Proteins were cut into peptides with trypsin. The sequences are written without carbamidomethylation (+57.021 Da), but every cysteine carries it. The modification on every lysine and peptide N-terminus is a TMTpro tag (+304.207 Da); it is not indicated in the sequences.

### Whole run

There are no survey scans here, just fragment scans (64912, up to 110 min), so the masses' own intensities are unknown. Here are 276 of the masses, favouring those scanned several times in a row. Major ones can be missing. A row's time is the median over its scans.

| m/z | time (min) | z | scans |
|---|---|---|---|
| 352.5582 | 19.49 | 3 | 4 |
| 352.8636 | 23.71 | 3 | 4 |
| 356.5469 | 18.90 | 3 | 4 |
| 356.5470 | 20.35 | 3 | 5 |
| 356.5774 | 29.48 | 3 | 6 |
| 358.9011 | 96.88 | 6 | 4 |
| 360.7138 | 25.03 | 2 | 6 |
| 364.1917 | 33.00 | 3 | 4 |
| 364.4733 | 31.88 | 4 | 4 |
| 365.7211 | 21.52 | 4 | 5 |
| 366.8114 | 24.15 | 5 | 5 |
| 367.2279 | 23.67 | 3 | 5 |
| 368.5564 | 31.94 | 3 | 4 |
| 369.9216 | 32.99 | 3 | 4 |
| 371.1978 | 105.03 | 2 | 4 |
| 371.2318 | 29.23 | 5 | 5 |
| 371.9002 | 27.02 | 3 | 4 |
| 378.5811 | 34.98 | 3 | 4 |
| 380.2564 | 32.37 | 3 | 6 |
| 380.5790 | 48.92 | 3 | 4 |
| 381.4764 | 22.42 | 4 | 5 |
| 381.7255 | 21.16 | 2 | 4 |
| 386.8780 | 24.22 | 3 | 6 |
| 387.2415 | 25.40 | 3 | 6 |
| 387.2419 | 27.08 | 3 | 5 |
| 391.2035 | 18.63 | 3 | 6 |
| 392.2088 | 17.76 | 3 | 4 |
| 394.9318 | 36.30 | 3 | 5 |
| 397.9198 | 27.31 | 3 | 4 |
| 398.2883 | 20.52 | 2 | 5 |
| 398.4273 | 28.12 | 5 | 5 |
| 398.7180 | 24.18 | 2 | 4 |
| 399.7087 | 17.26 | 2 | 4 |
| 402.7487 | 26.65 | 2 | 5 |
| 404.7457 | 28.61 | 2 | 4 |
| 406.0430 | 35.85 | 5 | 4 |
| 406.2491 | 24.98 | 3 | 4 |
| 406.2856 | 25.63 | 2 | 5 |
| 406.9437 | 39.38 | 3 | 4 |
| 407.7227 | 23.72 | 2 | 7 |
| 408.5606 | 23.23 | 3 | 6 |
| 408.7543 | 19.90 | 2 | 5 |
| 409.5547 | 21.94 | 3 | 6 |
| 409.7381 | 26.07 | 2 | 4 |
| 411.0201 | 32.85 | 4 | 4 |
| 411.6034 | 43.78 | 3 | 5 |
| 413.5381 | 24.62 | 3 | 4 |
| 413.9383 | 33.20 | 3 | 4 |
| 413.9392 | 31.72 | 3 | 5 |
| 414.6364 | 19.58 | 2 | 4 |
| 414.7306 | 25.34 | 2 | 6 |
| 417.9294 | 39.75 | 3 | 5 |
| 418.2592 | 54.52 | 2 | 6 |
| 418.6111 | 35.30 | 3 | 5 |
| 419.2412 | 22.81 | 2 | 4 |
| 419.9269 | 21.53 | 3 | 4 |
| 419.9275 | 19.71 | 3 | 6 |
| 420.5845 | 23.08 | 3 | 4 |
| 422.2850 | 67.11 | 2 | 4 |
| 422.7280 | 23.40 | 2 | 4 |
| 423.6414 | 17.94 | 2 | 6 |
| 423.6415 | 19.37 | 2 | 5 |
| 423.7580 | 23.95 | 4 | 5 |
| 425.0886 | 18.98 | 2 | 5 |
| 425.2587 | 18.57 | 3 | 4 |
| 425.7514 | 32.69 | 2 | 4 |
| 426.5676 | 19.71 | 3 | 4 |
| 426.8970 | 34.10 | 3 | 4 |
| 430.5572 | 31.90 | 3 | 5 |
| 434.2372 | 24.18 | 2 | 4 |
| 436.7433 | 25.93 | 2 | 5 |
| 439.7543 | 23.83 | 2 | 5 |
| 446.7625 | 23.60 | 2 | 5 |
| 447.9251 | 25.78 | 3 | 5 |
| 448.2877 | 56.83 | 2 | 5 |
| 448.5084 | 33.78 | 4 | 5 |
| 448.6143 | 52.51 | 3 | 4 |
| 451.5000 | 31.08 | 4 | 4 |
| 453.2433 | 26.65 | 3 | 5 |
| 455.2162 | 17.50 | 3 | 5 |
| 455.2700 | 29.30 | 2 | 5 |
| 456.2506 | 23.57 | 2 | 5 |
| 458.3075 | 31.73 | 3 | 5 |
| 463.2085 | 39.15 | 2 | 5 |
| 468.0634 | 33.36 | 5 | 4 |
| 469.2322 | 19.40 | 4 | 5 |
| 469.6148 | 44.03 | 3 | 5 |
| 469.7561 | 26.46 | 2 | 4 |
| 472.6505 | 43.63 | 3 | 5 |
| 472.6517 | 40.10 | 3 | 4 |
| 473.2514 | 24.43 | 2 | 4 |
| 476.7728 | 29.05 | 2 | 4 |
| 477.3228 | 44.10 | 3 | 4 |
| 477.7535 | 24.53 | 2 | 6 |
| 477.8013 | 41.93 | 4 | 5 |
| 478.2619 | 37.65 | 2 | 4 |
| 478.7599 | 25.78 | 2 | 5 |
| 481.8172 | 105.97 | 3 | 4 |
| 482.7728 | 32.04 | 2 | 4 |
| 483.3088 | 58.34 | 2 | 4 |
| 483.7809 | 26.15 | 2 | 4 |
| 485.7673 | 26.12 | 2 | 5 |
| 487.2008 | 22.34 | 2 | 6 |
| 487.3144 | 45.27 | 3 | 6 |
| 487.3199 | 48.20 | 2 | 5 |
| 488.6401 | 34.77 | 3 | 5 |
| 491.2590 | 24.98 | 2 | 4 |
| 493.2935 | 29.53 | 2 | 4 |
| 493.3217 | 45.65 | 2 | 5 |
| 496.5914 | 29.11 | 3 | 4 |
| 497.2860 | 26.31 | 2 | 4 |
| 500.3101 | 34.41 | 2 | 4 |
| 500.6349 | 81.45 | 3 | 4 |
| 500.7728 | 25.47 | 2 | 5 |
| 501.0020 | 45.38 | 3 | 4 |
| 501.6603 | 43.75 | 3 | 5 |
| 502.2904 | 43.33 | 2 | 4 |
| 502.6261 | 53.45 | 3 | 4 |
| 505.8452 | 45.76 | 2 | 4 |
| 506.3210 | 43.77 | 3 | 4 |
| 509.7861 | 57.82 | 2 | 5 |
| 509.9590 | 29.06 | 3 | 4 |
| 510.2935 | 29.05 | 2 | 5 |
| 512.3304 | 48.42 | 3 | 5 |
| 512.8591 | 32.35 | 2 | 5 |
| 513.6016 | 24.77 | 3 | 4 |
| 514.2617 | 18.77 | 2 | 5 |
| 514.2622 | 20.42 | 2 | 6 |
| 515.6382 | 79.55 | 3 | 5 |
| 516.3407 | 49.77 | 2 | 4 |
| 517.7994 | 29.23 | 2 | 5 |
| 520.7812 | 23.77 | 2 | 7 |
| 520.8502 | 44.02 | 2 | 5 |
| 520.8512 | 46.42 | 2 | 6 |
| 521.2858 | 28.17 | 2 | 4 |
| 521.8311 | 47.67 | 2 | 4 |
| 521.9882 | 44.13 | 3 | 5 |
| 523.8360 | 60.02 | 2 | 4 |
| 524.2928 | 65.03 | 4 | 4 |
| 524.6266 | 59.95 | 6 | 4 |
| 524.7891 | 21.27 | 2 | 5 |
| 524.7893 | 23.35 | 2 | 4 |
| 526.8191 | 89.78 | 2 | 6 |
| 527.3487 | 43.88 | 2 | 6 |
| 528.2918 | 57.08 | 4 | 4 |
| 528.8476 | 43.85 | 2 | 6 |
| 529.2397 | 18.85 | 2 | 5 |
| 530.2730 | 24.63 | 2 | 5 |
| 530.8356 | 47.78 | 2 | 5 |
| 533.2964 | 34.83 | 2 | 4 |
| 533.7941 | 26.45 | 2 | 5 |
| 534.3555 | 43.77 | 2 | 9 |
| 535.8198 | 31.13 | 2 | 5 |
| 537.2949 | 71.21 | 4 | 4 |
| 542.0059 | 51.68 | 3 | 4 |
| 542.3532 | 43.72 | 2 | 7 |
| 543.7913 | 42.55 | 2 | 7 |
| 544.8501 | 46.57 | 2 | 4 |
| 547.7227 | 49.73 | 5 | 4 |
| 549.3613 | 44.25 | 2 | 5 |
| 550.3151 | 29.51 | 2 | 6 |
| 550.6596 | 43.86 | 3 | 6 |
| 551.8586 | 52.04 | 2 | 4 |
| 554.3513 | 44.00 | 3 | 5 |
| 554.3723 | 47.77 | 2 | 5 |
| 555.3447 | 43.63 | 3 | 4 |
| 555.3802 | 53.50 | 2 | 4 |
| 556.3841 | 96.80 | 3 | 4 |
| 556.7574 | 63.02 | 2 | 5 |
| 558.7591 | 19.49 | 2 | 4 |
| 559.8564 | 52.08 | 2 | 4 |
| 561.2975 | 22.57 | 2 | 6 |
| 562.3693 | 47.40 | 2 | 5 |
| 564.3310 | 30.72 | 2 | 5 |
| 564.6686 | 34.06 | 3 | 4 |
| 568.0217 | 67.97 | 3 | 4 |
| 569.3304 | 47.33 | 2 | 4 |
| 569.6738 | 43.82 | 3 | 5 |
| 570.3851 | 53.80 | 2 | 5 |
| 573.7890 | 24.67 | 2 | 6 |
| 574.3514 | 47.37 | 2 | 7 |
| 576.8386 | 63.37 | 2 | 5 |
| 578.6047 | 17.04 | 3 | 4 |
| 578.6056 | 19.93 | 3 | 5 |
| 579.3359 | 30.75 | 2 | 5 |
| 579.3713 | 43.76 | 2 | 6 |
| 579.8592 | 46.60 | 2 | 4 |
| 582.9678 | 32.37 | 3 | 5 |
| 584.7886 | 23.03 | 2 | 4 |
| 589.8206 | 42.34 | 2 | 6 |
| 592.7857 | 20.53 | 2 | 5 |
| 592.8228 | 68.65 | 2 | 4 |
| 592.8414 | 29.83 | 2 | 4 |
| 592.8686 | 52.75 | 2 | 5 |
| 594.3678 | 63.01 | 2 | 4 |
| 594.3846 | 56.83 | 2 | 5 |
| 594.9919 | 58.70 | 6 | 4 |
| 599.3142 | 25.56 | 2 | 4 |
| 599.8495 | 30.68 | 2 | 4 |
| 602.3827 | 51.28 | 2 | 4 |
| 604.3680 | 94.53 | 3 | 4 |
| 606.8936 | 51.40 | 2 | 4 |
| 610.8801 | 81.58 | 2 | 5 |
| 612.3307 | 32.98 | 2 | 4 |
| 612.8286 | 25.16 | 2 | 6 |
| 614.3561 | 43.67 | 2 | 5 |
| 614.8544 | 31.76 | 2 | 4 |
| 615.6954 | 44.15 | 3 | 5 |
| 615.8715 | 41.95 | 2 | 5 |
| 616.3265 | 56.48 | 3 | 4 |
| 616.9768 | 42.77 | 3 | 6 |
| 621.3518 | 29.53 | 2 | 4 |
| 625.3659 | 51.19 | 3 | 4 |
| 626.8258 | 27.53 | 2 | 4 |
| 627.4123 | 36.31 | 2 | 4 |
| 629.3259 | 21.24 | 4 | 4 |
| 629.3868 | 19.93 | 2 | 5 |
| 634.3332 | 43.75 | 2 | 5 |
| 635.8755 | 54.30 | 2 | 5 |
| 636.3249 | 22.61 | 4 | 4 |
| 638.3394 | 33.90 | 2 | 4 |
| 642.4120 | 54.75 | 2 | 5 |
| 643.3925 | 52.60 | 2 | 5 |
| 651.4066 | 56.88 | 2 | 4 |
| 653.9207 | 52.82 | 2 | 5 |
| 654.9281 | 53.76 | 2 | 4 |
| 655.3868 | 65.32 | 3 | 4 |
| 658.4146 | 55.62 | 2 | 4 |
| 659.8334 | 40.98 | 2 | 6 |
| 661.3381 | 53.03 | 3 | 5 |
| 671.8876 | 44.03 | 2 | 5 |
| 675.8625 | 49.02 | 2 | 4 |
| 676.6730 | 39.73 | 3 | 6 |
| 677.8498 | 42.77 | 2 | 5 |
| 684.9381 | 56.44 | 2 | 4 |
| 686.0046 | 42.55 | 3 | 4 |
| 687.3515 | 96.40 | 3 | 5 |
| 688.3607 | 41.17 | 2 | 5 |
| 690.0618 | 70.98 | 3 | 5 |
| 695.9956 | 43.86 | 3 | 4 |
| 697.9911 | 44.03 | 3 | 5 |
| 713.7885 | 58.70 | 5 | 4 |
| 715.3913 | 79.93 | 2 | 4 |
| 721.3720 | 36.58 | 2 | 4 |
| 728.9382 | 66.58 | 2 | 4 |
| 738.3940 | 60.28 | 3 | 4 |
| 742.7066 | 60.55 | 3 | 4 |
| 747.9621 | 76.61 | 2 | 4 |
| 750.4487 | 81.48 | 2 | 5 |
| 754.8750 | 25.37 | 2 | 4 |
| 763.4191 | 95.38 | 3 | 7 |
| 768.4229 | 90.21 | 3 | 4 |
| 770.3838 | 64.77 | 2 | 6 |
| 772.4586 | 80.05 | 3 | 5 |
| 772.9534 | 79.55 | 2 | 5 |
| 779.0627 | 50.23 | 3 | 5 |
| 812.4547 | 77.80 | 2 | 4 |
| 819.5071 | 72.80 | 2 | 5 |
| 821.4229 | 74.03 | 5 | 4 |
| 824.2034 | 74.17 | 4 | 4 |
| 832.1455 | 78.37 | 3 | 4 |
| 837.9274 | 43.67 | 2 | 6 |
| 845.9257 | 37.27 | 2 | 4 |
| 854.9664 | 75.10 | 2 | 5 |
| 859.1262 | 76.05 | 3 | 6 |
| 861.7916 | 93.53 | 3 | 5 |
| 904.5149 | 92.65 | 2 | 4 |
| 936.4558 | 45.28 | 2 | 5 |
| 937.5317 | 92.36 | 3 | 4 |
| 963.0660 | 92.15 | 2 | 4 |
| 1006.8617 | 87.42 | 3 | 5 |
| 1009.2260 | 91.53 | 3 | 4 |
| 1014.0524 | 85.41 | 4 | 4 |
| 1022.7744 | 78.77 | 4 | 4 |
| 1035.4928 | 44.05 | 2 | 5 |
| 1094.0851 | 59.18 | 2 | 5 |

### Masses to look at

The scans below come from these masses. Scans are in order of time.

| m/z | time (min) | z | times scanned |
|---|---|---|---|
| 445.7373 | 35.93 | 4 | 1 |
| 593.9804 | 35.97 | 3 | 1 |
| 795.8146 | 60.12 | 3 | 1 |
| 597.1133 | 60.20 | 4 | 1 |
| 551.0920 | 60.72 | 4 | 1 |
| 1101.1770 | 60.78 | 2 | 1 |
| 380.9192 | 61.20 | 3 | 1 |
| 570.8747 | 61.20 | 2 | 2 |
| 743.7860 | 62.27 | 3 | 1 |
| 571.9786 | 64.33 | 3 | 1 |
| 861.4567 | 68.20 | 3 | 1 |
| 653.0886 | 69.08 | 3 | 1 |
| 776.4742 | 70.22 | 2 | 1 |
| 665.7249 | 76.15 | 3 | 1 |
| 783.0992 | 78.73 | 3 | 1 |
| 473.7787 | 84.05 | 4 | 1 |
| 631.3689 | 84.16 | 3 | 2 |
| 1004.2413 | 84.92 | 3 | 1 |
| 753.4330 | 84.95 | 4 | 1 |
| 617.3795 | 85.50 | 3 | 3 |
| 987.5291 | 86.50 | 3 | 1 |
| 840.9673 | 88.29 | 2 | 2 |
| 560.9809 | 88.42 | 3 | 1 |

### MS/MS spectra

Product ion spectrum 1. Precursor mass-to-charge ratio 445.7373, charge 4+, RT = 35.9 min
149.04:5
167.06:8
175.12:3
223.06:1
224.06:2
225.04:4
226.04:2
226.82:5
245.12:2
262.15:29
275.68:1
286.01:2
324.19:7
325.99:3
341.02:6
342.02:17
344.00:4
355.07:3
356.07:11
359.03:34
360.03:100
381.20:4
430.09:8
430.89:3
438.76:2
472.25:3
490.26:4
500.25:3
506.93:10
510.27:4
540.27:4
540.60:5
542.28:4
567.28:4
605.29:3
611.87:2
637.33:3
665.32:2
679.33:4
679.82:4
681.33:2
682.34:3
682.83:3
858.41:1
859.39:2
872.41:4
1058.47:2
Call: RADGSLDRDLDSR
Confidence: near certain
Assignments: [(175.12, "y1+"), (245.12, "y2-NH3+"), (262.15, "y2+"), (324.19, "b3++"), (381.20, "y6++"), (430.89, "b9+++"), (472.25, "y4-H2O+"), (490.26, "y4+"), (500.25, "int. LDRD"), (506.93, "b11+++"), (510.27, "b7++"), (567.28, "y10++"), (605.29, "y5+"), (637.33, "b9-NH3++"), (858.41, "y7-H2O+"), (859.39, "y7-NH3+")]

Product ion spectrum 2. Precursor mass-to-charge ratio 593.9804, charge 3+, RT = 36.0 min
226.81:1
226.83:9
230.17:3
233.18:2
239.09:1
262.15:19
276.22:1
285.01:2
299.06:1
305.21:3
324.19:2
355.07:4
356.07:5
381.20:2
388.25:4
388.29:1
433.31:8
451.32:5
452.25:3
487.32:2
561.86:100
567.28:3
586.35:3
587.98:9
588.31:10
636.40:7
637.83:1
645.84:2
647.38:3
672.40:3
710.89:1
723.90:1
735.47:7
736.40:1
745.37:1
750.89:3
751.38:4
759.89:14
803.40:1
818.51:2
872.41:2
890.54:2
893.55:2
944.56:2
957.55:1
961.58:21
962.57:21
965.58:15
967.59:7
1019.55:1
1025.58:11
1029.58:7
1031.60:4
Same neutral mass as scan 1, in a different charge state and at about the same time. Shared peaks include that scan's b3++, y2+, y6++ and y10++.
Call: RADGSLDRDLDSR
Confidence: very likely
Assignments: [(262.15, "y2+"), (305.21, "cleaved tag"), (324.19, "b3++"), (381.20, "y6++"), (567.28, "y10++"), (587.98, "p-H2O+++"), (588.31, "p-NH3+++"), (645.84, "b9++"), (647.38, "b3+"), (750.89, "b11-H2O++"), (751.38, "b11-NH3++"), (759.89, "b11++"), (1019.55, "b7+")]

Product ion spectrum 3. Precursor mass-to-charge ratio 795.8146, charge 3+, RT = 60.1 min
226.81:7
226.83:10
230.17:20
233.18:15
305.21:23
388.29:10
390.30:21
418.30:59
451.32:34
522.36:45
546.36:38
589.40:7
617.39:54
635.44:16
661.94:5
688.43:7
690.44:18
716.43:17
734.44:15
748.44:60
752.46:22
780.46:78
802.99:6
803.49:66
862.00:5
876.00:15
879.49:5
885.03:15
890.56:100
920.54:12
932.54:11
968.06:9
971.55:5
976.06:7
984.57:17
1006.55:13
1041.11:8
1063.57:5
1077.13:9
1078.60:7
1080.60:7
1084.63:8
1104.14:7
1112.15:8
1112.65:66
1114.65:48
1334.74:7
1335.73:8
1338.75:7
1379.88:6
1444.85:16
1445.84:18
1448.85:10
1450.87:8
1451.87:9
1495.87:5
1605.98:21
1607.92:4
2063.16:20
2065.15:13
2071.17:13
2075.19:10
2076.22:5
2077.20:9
Call: IQAYPEGKPSAIAK
Confidence: near certain
Assignments: [(305.21, "cleaved tag"), (390.30, "a1+"), (418.30, "b1+"), (451.32, "y1+"), (522.36, "y2+"), (546.36, "b2+"), (589.40, "a3+"), (617.39, "b3+"), (635.44, "y3+"), (661.94, "y7++"), (688.43, "int. KPSA"), (690.44, "y8++"), (716.43, "int. PEGK"), (748.44, "b8++"), (752.46, "a4+"), (780.46, "b4+"), (803.49, "y10++"), (876.00, "b11++"), (885.03, "y11++"), (890.56, "y6+"), (920.54, "y12++"), (932.54, "b12++"), (968.06, "b13++"), (976.06, "y13-NH3++"), (984.57, "y13++"), (1006.55, "b6+"), (1063.57, "b7+"), (1379.88, "y8+"), (1495.87, "b8+"), (1605.98, "y10+")]

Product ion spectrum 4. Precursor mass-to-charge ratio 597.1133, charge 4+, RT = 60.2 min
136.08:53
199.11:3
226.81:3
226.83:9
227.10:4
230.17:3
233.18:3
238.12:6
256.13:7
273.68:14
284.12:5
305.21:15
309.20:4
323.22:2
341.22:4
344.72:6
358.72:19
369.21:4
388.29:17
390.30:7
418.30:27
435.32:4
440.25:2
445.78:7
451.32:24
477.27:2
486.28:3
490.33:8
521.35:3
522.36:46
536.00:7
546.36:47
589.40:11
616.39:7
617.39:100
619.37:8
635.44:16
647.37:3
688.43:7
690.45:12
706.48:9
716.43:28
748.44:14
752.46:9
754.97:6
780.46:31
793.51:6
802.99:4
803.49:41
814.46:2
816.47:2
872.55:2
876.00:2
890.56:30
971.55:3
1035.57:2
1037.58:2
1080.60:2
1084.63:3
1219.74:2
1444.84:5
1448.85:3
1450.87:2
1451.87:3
The same neutral mass as scan 3, in a different charge state and at about the same time. Shared peaks include that scan's b8++, b11++, y1+, y2+, y3+, y6+, y8++ and y10++.
Call: IQAYPEGKPSAIAK
Confidence: near certain
Assignments: [(136.08, "Y immonium"), (199.11, "int. PE-CO"), (227.10, "int. PE"), (238.12, "int. PSA-H2O"), (256.13, "int. PSA"), (284.12, "int. PEG"), (305.21, "cleaved tag"), (369.21, "int. PSAI"), (390.30, "a1+"), (418.30, "b1+"), (440.25, "int. PSAIA"), (445.78, "y6++"), (451.32, "y1+"), (490.33, "int. GK"), (522.36, "y2+"), (536.00, "y10+++"), (546.36, "b2+"), (589.40, "a3+"), (617.39, "b3+"), (619.37, "int. EGK"), (635.44, "y3+"), (688.43, "int. KPSA"), (690.45, "y8++"), (706.48, "y4+"), (716.43, "int. PEGK"), (748.44, "b8++"), (752.46, "a4+"), (754.97, "y9++"), (780.46, "b4+"), (793.51, "y5+"), (803.49, "y10++"), (872.55, "y6-H2O+"), (876.00, "b11++"), (890.56, "y6+")]

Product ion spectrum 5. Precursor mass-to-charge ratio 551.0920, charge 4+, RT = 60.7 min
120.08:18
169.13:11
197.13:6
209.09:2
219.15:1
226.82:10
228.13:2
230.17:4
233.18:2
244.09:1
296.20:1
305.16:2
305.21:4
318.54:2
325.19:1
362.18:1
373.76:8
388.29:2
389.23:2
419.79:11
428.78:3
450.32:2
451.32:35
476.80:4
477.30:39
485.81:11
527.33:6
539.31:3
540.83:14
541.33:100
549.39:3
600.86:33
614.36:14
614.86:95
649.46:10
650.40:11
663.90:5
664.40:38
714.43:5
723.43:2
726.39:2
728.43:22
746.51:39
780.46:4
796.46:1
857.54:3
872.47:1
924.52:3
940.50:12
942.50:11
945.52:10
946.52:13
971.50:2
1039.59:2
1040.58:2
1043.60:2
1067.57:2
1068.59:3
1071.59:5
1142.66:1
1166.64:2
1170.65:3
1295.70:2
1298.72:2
Call: TKDQFVQPVVK
Confidence: near certain
Assignments: [(120.08, "F immonium"), (169.13, "int. PV-CO"), (197.13, "int. PV"), (228.13, "int. VQ"), (244.09, "int. DQ"), (296.20, "int. PVV"), (305.21, "cleaved tag"), (325.19, "int. VQP"), (373.76, "y4++"), (419.79, "b2++"), (451.32, "y1+"), (477.30, "b3++"), (541.33, "b4++"), (614.86, "b5++"), (649.46, "y3+"), (664.40, "b6++"), (728.43, "b7++"), (746.51, "y4+"), (857.54, "y5-NH3+")]

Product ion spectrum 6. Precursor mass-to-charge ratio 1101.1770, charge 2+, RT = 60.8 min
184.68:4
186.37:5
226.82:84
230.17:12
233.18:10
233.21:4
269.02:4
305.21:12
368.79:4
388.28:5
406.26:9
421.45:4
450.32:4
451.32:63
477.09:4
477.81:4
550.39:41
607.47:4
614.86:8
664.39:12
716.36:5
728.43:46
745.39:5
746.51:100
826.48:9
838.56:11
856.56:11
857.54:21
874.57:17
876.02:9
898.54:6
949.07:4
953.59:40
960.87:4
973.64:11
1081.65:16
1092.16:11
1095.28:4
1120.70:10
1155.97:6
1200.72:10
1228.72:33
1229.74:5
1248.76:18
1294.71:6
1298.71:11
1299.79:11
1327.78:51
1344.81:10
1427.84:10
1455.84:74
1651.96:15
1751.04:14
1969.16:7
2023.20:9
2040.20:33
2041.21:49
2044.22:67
Same neutral mass as scan 5, at another charge and at about the same time. Recurring here: that scan's b5++, b6++, b7++, y1+ and y4+.
Call: TKDQFVQPVVK
Confidence: near certain
Assignments: [(305.21, "cleaved tag"), (406.26, "b1+"), (451.32, "y1+"), (550.39, "y2+"), (614.86, "b5++"), (664.39, "b6++"), (728.43, "b7++"), (746.51, "y4+"), (826.48, "b9++"), (838.56, "b2+"), (857.54, "y5-NH3+"), (874.57, "y5+"), (876.02, "b10++"), (898.54, "y10++"), (953.59, "b3+"), (973.64, "y6+"), (1081.65, "b4+"), (1092.16, "p-H2O++"), (1120.70, "y7+"), (1200.72, "a5+"), (1228.72, "b5+"), (1248.76, "y8+"), (1299.79, "a6+"), (1327.78, "b6+"), (1427.84, "a7+"), (1455.84, "b7+"), (1651.96, "b9+"), (1751.04, "b10+")]

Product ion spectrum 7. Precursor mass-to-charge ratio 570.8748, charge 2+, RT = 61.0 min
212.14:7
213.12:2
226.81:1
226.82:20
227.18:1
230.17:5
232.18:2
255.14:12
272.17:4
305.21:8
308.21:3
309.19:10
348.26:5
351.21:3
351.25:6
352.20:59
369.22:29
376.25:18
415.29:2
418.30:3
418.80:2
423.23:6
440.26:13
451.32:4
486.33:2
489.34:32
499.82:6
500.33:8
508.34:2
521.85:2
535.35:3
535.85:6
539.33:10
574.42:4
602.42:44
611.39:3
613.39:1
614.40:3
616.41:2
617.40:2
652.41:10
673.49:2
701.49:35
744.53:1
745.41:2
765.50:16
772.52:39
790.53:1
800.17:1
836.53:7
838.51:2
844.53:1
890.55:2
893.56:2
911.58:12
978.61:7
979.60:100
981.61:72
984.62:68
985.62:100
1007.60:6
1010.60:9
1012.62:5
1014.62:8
Call: ALIVAPPR
Confidence: near certain
Assignments: [(255.14, "y2-NH3+"), (272.17, "y2+"), (305.21, "cleaved tag"), (348.26, "a1+"), (351.21, "y3-H2O+"), (352.20, "y3-NH3+"), (369.22, "y3+"), (376.25, "b1+"), (423.23, "y4-NH3+"), (440.26, "y4+"), (489.34, "b2+"), (539.33, "y5+"), (574.42, "a3+"), (602.42, "b3+"), (652.41, "y6+"), (673.49, "a4+"), (701.49, "b4+"), (744.53, "a5+"), (765.50, "y7+"), (772.52, "b5+")]

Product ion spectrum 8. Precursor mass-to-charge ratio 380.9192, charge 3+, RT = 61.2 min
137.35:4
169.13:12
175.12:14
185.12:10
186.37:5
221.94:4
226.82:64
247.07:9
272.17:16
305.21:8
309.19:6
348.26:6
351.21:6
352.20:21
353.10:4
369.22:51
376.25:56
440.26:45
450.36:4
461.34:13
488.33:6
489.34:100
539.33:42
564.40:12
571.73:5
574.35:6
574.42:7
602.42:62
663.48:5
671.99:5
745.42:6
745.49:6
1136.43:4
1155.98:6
The same neutral mass as scan 7, in a different charge state and at about the same time. Shared peaks include that scan's b1+, b2+, b3+, y2+, y3+, y4+ and y5+.
Call: ALIVAPPR
Confidence: near certain
Assignments: [(175.12, "y1+"), (185.12, "y3++"), (272.17, "y2+"), (305.21, "cleaved tag"), (348.26, "a1+"), (351.21, "y3-H2O+"), (352.20, "y3-NH3+"), (369.22, "y3+"), (376.25, "b1+"), (440.26, "y4+"), (461.34, "a2+"), (489.34, "b2+"), (539.33, "y5+"), (574.42, "a3+"), (602.42, "b3+")]

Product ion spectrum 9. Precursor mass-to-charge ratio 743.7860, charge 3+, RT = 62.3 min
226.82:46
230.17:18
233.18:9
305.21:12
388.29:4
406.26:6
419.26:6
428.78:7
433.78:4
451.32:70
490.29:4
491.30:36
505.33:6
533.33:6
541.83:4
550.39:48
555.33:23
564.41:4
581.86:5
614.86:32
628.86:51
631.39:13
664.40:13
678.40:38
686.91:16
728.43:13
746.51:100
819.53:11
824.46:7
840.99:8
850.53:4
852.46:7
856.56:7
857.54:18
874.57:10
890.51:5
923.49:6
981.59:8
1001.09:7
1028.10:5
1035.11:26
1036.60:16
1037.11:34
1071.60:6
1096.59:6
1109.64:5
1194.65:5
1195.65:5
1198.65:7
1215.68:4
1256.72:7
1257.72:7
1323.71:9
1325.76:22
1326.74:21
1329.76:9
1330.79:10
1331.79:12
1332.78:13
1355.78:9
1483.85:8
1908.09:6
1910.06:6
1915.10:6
Relative to scan 6, the neutral mass is about 28.00 Da heavier. Shared peaks include scan 6's y1+, y2+, y4+ and y5+. Moved by the same mass, divided by the ion's charge: that scan's b3+ to 981.59, b4+ to 1109.64, b5+ to 1256.72, b5++ to 628.86, b6+ to 1355.78.
Call: T(fo)KDQFVQPVVK
Confidence: very likely
Assignments: [(305.21, "cleaved tag"), (406.26, "a1+"), (433.78, "b2++"), (451.32, "y1+"), (491.30, "b3++"), (550.39, "y2+"), (555.33, "b4++"), (628.86, "b5++"), (678.40, "b6++"), (746.51, "y4+"), (857.54, "y5-NH3+"), (874.57, "y5+"), (981.59, "b3+"), (1109.64, "b4+"), (1256.72, "b5+"), (1257.72, "b5+ iso1"), (1355.78, "b6+"), (1483.85, "b7+")]

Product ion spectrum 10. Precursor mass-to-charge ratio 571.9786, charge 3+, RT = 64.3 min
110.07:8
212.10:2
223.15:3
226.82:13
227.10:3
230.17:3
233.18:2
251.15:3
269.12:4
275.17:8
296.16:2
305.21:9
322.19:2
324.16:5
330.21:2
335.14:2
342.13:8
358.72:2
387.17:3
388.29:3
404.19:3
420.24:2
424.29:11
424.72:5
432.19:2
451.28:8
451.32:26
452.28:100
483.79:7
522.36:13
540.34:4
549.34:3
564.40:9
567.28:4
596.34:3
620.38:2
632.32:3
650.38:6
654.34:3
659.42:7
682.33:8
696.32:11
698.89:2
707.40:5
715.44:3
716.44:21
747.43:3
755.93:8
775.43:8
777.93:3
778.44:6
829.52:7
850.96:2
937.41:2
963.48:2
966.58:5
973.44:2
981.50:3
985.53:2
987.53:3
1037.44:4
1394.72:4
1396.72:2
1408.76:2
Call: DM(ox)EPEDLLK
Confidence: near certain
Assignments: [(305.21, "cleaved tag"), (342.13, "int. PED"), (420.24, "b1+"), (451.32, "y1+"), (564.40, "y2+"), (567.28, "b2+"), (632.32, "b3-CH4SO+"), (696.32, "b3+"), (973.44, "b6-CH4SO+"), (1037.44, "b6+")]
Another precursor seems to contribute: FPPEPNGYLHLGHAK [z=4] - y2+ 522.36, b2+ 549.34, y3+ 659.42, y4+ 716.44, b4+ 775.43, y5+ 829.52, y6+ 966.58

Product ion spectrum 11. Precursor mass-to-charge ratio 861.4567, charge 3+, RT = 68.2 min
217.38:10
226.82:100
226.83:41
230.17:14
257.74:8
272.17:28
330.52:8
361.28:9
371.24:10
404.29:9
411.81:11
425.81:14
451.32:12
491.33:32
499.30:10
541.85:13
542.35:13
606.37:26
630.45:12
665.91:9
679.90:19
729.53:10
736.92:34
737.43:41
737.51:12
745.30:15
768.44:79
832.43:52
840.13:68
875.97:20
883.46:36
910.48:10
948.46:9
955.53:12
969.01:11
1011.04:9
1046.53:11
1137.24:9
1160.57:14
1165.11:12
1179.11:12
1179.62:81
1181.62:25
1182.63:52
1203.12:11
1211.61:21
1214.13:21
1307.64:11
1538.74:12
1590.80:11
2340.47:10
Call: KLMTEFNYN(deam)SVM(ox)QVPR
Confidence: very likely
Assignments: [(272.17, "y2+"), (371.24, "y3+"), (425.81, "b2++"), (491.33, "b3++"), (499.30, "y4+"), (541.85, "b4++"), (542.35, "b4++ iso1"), (606.37, "b5++"), (679.90, "b6++"), (736.92, "b7++"), (737.43, "b7++ iso1"), (737.51, "b1+"), (768.44, "y7-CH4SO+"), (832.43, "y7+"), (840.13, "p-CH4SO+++"), (875.97, "b9++"), (883.46, "y8-CH4SO+"), (910.48, "b10-H2O++"), (969.01, "b11++"), (1046.53, "y9-CH4SO+"), (1160.57, "y10-CH4SO+"), (1307.64, "y11-CH4SO+")]

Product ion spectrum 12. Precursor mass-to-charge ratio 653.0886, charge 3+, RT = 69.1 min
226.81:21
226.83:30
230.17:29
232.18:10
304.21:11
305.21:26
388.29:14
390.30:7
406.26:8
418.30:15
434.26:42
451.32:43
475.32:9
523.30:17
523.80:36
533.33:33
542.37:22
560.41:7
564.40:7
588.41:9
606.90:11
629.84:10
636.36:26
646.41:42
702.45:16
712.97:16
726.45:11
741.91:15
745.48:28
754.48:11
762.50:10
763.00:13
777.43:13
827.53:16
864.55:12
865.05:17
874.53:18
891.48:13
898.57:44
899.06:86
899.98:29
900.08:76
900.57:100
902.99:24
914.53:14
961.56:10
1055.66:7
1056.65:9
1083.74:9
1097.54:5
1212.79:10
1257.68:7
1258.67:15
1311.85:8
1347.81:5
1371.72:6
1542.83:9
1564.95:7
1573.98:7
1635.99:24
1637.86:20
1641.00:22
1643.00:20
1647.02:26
Call: EVLVESLKK
Confidence: near certain
Assignments: [(305.21, "cleaved tag"), (406.26, "a1+"), (434.26, "b1+"), (451.32, "y1+"), (533.33, "b2+"), (542.37, "y4++"), (606.90, "y5++"), (646.41, "b3+"), (712.97, "y7++"), (745.48, "b4+"), (762.50, "y8++"), (763.00, "y8++ iso1"), (874.53, "b5+"), (961.56, "b6+"), (1083.74, "y4+"), (1212.79, "y5+"), (1311.85, "y6+")]

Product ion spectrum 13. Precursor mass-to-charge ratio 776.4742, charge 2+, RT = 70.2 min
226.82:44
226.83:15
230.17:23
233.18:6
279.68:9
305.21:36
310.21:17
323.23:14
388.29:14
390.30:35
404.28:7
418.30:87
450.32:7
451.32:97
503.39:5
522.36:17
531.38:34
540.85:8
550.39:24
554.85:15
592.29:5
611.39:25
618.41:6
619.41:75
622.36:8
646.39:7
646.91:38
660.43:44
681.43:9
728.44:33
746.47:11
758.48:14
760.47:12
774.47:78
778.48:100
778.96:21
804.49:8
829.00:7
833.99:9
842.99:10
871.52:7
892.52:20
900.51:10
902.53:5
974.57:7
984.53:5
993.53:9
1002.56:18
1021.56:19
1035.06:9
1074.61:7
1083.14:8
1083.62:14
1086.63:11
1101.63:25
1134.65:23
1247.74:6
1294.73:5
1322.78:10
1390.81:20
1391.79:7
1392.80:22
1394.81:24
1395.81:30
Call: IIENPMVK
Confidence: near certain
Assignments: [(305.21, "cleaved tag"), (390.30, "a1+"), (418.30, "b1+"), (451.32, "y1+"), (503.39, "a2+"), (531.38, "b2+"), (550.39, "y2+"), (660.43, "b3+"), (681.43, "y3+"), (746.47, "a4+"), (760.47, "y4-H2O+"), (774.47, "b4+"), (778.48, "y4+"), (871.52, "b5+"), (892.52, "y5+"), (974.57, "a6+"), (1002.56, "b6+"), (1021.56, "y6+"), (1083.62, "b7-H2O+"), (1101.63, "b7+"), (1134.65, "y7+")]

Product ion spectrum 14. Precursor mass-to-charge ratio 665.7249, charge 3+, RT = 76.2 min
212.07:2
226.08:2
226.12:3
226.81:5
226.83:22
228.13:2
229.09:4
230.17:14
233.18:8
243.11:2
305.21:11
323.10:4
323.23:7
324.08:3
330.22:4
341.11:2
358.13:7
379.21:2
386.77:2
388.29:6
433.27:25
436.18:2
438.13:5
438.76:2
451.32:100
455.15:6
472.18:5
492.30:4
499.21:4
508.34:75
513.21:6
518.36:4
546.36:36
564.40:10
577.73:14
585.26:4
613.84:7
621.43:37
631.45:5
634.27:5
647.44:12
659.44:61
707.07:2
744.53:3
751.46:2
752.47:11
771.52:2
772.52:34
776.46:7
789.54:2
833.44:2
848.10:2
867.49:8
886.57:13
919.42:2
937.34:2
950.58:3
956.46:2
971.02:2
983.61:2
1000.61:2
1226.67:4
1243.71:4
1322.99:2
Call: QLLLNNQDMLGK
Confidence: near certain
Assignments: [(228.13, "int. LN"), (229.09, "int. NN"), (243.11, "int. NQ"), (305.21, "cleaved tag"), (358.13, "int. NQD"), (433.27, "b1+"), (451.32, "y1+"), (472.18, "int. NNQD"), (508.34, "y2+"), (518.36, "a2+"), (546.36, "b2+"), (621.43, "y3+"), (631.45, "a3+"), (659.44, "b3+"), (744.53, "a4+"), (752.47, "y4+"), (772.52, "b4+"), (867.49, "y5+"), (886.57, "b5+"), (1000.61, "b6+"), (1226.67, "b8-NH3+"), (1243.71, "b8+")]

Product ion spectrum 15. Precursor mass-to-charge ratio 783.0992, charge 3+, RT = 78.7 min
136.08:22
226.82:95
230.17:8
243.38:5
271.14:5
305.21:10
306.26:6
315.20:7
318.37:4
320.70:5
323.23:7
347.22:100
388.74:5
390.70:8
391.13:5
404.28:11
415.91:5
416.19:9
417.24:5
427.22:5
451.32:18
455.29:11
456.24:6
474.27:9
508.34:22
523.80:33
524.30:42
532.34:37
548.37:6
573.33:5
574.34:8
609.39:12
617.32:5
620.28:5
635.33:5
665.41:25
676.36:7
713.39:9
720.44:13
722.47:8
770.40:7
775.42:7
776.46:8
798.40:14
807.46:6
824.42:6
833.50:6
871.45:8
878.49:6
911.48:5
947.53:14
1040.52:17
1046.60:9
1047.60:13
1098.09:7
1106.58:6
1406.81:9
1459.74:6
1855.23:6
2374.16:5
Call: VQPFGNVVVYVDMSGK
Confidence: very likely
Assignments: [(136.08, "Y immonium"), (305.21, "cleaved tag"), (404.28, "b1+"), (451.32, "y1+"), (508.34, "y2+"), (532.34, "b2+"), (776.46, "b4+"), (824.42, "y5-NH3+"), (947.53, "b6+"), (1046.60, "b7+")]

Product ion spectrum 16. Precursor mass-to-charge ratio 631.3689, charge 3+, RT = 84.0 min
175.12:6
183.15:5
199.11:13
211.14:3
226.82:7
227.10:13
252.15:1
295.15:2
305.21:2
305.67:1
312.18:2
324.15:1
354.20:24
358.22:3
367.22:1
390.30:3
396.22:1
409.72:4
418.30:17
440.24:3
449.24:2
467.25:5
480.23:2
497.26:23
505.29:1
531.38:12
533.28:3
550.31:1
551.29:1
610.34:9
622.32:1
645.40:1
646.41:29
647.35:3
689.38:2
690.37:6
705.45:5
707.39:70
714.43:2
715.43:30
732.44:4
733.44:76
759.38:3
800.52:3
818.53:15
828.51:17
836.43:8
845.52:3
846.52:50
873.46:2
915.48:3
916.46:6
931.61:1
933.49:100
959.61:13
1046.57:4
Call: LIDSIIPEPLGGAHR
Confidence: near certain
Assignments: [(175.12, "y1+"), (183.15, "int. IP-CO"), (199.11, "int. PE-CO"), (211.14, "int. IP"), (227.10, "int. PE"), (295.15, "y2-NH3+"), (305.21, "cleaved tag"), (305.67, "y6++"), (312.18, "y2+"), (324.15, "int. PEP"), (354.20, "y7++"), (390.30, "a1+"), (396.22, "int. PLGGA"), (409.72, "y8-H2O++"), (418.30, "b1+"), (440.24, "y4+"), (467.25, "y9++"), (480.23, "y5-NH3+"), (497.26, "y5+"), (531.38, "b2+"), (533.28, "int. PLGGAH"), (610.34, "y6+"), (646.41, "b3+"), (690.37, "y7-NH3+"), (705.45, "a4+"), (707.39, "y7+"), (715.43, "b4-H2O+"), (733.44, "b4+"), (818.53, "a5+"), (828.51, "b5-H2O+"), (836.43, "y8+"), (846.52, "b5+"), (915.48, "y9-H2O+"), (916.46, "y9-NH3+"), (931.61, "a6+"), (933.49, "y9+"), (959.61, "b6+"), (1046.57, "y10+")]

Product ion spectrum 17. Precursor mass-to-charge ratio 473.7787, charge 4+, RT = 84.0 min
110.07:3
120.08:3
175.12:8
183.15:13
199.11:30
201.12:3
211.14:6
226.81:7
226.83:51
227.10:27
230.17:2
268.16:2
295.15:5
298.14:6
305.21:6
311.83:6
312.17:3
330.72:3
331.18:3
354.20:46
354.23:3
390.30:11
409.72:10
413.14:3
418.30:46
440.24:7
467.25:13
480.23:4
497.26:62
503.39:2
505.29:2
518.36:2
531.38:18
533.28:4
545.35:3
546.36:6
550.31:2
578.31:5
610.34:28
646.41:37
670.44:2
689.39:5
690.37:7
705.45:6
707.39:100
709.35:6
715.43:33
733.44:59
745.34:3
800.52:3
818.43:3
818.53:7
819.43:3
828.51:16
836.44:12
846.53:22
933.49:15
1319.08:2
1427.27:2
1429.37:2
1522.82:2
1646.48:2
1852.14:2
Same neutral mass as scan 16, in a different charge state and at about the same time. Recurring here: scan 16's y4+, y5+, y6+, y7+, y7++, y8+, y9+ and y9++.
Call: LIDSIIPEPLGGAHR
Confidence: near certain
Assignments: [(110.07, "H immonium"), (175.12, "y1+"), (183.15, "int. IP-CO"), (199.11, "int. PE-CO"), (201.12, "int. SI"), (211.14, "int. IP"), (227.10, "int. PE"), (268.16, "int. PLG"), (295.15, "y2-NH3+"), (305.21, "cleaved tag"), (311.83, "y9+++"), (354.20, "y7++"), (390.30, "a1+"), (409.72, "y8-H2O++"), (418.30, "b1+"), (440.24, "y4+"), (467.25, "y9++"), (480.23, "y5-NH3+"), (497.26, "y5+"), (503.39, "a2+"), (531.38, "b2+"), (533.28, "int. PLGGAH"), (610.34, "y6+"), (646.41, "b3+"), (690.37, "y7-NH3+"), (705.45, "a4+"), (707.39, "y7+"), (715.43, "b4-H2O+"), (733.44, "b4+"), (818.43, "y8-H2O+"), (818.53, "a5+"), (828.51, "b5-H2O+"), (836.44, "y8+"), (846.53, "b5+"), (933.49, "y9+")]

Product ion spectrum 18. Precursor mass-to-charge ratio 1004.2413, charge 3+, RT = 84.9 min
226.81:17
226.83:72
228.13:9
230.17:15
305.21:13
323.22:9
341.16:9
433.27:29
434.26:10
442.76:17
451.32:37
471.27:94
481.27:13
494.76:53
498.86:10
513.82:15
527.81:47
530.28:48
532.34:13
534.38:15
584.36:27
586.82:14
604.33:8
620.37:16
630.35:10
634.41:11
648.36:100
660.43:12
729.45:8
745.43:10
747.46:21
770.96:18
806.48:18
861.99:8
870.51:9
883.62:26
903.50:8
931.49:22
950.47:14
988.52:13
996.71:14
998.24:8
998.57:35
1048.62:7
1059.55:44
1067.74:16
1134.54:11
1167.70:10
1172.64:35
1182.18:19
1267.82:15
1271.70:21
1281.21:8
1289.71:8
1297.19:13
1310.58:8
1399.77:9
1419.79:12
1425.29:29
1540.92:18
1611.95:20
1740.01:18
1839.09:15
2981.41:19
Call: QGGTPWGALVQAGSEAEALKK
Confidence: near certain
Assignments: [(228.13, "int. VQ"), (305.21, "cleaved tag"), (341.16, "int. PWG"), (433.27, "b1+"), (451.32, "y1+"), (498.86, "y3++"), (534.38, "y4++"), (620.37, "a4+"), (630.35, "b4-H2O+"), (634.41, "y6++"), (648.36, "b4+"), (770.96, "y9++"), (806.48, "y10++"), (861.99, "y11-NH3++"), (870.51, "y11++"), (883.62, "y2+"), (903.50, "a6+"), (931.49, "b6+"), (988.52, "b7+"), (996.71, "y3+"), (998.24, "p-H2O+++"), (998.57, "p-NH3+++"), (1059.55, "b8+"), (1067.74, "y4+"), (1172.64, "b9+"), (1182.18, "y17++"), (1267.82, "y6+"), (1271.70, "b10+"), (1281.21, "y20-NH3++"), (1289.71, "y20++"), (1399.77, "b11+"), (1540.92, "y9+"), (1611.95, "y10+"), (1740.01, "y11+"), (1839.09, "y12+")]

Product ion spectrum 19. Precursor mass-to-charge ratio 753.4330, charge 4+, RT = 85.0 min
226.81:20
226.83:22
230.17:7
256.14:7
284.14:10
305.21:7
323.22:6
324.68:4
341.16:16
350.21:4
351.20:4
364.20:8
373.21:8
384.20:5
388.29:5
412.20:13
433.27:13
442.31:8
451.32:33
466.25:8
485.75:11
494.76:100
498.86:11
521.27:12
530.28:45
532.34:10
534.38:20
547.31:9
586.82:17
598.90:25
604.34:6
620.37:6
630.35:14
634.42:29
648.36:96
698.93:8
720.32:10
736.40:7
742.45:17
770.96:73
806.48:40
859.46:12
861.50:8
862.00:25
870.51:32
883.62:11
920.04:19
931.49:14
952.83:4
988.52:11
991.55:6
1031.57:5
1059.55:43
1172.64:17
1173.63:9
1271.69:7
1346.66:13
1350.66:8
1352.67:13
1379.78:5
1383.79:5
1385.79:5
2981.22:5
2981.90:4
Same neutral mass as scan 18, in a different charge state and at about the same time. Recurring here: that scan's y1+, y2+, y3++, y4++, y6++, y9++, y10++ and y11++.
Call: QGGTPWGALVQAGSEAEALKK
Confidence: near certain
Assignments: [(256.14, "int. PW-CO"), (284.14, "int. PW"), (305.21, "cleaved tag"), (341.16, "int. PWG"), (412.20, "int. PWGA"), (433.27, "b1+"), (442.31, "y2++"), (451.32, "y1+"), (498.86, "y3++"), (534.38, "y4++"), (547.31, "b3+"), (598.90, "y5++"), (620.37, "a4+"), (630.35, "b4-H2O+"), (634.42, "y6++"), (648.36, "b4+"), (698.93, "y7++"), (742.45, "y8++"), (770.96, "y9++"), (806.48, "y10++"), (861.50, "y11-H2O++"), (862.00, "y11-NH3++"), (870.51, "y11++"), (883.62, "y2+"), (920.04, "y12++"), (931.49, "b6+"), (988.52, "b7+"), (1059.55, "b8+"), (1172.64, "b9+")]

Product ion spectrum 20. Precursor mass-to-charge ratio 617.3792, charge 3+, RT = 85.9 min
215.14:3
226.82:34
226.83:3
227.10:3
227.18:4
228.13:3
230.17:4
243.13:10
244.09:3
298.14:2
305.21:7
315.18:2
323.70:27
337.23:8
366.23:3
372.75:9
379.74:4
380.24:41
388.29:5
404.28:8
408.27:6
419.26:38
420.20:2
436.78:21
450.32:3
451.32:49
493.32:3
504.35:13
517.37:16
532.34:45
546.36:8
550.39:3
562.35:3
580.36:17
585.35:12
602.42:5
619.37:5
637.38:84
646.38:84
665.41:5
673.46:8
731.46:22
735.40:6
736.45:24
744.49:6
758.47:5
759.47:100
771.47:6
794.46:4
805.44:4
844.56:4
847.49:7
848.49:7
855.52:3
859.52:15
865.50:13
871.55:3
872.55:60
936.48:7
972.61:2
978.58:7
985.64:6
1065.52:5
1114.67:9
Call: NLNLLLEVGEK
Confidence: near certain
Assignments: [(215.14, "int. LE-CO"), (227.18, "int. LL"), (228.13, "int. LN"), (243.13, "int. LE"), (305.21, "cleaved tag"), (419.26, "b1+"), (451.32, "y1+"), (504.35, "a2+"), (532.34, "b2+"), (562.35, "y2-H2O+"), (580.36, "y2+"), (619.37, "y3-H2O+"), (637.38, "y3+"), (646.38, "b3+"), (736.45, "y4+"), (759.47, "b4+"), (844.56, "a5+"), (847.49, "y5-H2O+"), (848.49, "y5-H2O+ iso1"), (855.52, "b5-NH3+"), (865.50, "y5+"), (872.55, "b5+"), (978.58, "y6+"), (985.64, "b6+"), (1114.67, "b7+")]
Another precursor seems to contribute: AILAAAGIAEDVK [z=3] - y2+ 550.39, b3+ 602.42, y3+ 665.41, b4+ 673.46, b5+ 744.49, y4+ 794.46

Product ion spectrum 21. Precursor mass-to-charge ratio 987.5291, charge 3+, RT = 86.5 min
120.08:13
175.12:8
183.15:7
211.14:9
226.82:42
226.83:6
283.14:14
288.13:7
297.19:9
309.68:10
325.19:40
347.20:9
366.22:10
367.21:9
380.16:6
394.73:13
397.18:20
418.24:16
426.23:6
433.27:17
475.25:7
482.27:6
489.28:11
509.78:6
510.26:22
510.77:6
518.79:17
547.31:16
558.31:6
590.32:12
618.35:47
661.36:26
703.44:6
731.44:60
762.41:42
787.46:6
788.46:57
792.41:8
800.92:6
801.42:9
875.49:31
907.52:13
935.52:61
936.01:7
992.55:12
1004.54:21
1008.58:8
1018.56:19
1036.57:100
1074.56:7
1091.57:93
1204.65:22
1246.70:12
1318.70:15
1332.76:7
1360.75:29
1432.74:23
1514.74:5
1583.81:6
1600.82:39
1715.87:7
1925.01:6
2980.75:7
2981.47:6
Call: QNALGFTPLNPANNLSELTATAATAR
Confidence: near certain
Assignments: [(120.08, "F immonium"), (175.12, "y1+"), (183.15, "int. PL-CO"), (211.14, "int. PL"), (283.14, "int. NPA"), (325.19, "int. PLN"), (347.20, "y3+"), (397.18, "int. NPAN"), (418.24, "y4+"), (426.23, "int. TPLN"), (433.27, "b1+"), (489.28, "y5+"), (510.26, "int. PANNL"), (547.31, "b2+"), (590.32, "y6+"), (618.35, "b3+"), (661.36, "y7+"), (703.44, "a4+"), (731.44, "b4+"), (762.41, "y8+"), (788.46, "b5+"), (792.41, "y16-NH3++"), (800.92, "y16++"), (801.42, "y16++ iso1"), (875.49, "y9+"), (935.52, "b6+"), (1004.54, "y10+"), (1008.58, "a7+"), (1018.56, "b7-H2O+"), (1036.57, "b7+"), (1091.57, "y11+"), (1204.65, "y12+"), (1246.70, "b9+"), (1318.70, "y13+"), (1332.76, "a10+"), (1360.75, "b10+"), (1432.74, "y14+"), (1583.81, "y16-NH3+"), (1600.82, "y16+"), (1925.01, "y19+")]

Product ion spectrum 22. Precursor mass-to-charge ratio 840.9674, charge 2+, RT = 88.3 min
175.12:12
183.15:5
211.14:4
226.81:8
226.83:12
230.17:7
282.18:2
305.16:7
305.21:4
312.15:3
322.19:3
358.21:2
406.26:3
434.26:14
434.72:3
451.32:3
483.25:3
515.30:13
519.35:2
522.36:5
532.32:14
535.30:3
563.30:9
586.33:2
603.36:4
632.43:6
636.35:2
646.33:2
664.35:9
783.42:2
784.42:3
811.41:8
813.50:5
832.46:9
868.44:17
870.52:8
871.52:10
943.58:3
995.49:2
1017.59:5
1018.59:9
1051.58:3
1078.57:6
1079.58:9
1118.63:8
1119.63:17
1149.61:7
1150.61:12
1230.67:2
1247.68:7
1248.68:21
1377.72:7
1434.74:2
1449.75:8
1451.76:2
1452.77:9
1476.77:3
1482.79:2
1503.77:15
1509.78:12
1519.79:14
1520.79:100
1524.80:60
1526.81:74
Call: EETFGPLAPLFR
Confidence: near certain
Assignments: [(175.12, "y1+"), (282.18, "int. PLA"), (305.16, "y2-NH3+"), (305.21, "cleaved tag"), (322.19, "y2+"), (358.21, "int. PLF"), (406.26, "a1+"), (434.26, "b1+"), (515.30, "y4-NH3+"), (532.32, "y4+"), (535.30, "a2+"), (563.30, "b2+"), (586.33, "y5-NH3+"), (603.36, "y5+"), (636.35, "a3+"), (646.33, "b3-H2O+"), (664.35, "b3+"), (783.42, "a4+"), (811.41, "b4+"), (813.50, "y7+"), (868.44, "b5+"), (870.52, "y8+"), (1017.59, "y9+"), (1078.57, "b7+"), (1118.63, "y10+"), (1149.61, "b8+"), (1247.68, "y11+")]

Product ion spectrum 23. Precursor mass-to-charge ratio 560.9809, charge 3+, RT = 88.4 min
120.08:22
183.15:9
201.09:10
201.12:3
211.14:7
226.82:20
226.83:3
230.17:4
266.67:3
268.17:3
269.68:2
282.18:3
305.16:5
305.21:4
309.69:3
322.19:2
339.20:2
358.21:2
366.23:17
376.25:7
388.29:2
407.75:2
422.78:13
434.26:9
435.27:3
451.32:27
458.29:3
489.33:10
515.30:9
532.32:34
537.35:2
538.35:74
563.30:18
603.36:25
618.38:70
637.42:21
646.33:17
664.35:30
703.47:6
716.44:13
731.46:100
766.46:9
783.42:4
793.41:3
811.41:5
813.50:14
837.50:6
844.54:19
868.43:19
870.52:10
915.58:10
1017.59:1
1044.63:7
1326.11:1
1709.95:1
The same neutral mass as scan 22, in a different charge state and at about the same time. Shared peaks include scan 22's b4+, b5+, y2+, y4+, y5+, y7+, y8+ and y9+.
Call: EETFGPLAPLFR
Confidence: near certain
Assignments: [(120.08, "F immonium"), (266.67, "y4++"), (268.17, "int. GPL"), (282.18, "int. PLA"), (305.16, "y2-NH3+"), (305.21, "cleaved tag"), (322.19, "y2+"), (339.20, "int. GPLA"), (358.21, "int. PLF"), (434.26, "b1+"), (435.27, "y3+"), (515.30, "y4-NH3+"), (532.32, "y4+"), (563.30, "b2+"), (603.36, "y5+"), (646.33, "b3-H2O+"), (664.35, "b3+"), (716.44, "y6+"), (783.42, "a4+"), (793.41, "b4-H2O+"), (811.41, "b4+"), (813.50, "y7+"), (868.43, "b5+"), (870.52, "y8+"), (1017.59, "y9+")]

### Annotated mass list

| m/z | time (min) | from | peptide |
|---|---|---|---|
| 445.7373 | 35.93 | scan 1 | RADGSLDRDLDSR |
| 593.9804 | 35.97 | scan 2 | RADGSLDRDLDSR |
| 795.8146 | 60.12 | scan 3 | IQAYPEGKPSAIAK |
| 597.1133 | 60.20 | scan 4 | IQAYPEGKPSAIAK |
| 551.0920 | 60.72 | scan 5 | TKDQFVQPVVK |
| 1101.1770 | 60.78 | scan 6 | TKDQFVQPVVK |
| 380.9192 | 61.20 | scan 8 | ALIVAPPR |
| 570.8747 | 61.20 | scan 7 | ALIVAPPR |
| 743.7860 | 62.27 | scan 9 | T(fo)KDQFVQPVVK |
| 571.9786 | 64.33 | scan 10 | DM(ox)EPEDLLK |
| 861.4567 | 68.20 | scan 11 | KLMTEFNYN(deam)SVM(ox)QVPR |
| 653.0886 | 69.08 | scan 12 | EVLVESLKK |
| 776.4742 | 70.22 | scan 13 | IIENPMVK |
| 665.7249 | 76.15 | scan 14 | QLLLNNQDMLGK |
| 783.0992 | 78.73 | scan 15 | VQPFGNVVVYVDMSGK |
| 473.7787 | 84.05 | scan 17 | LIDSIIPEPLGGAHR |
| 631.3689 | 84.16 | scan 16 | LIDSIIPEPLGGAHR |
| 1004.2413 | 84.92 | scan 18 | QGGTPWGALVQAGSEAEALKK |
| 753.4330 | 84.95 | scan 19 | QGGTPWGALVQAGSEAEALKK |
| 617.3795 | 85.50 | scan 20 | NLNLLLEVGEK |
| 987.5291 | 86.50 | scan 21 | QNALGFTPLNPANNLSELTATAATAR |
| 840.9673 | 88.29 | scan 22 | EETFGPLAPLFR |
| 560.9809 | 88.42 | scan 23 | EETFGPLAPLFR |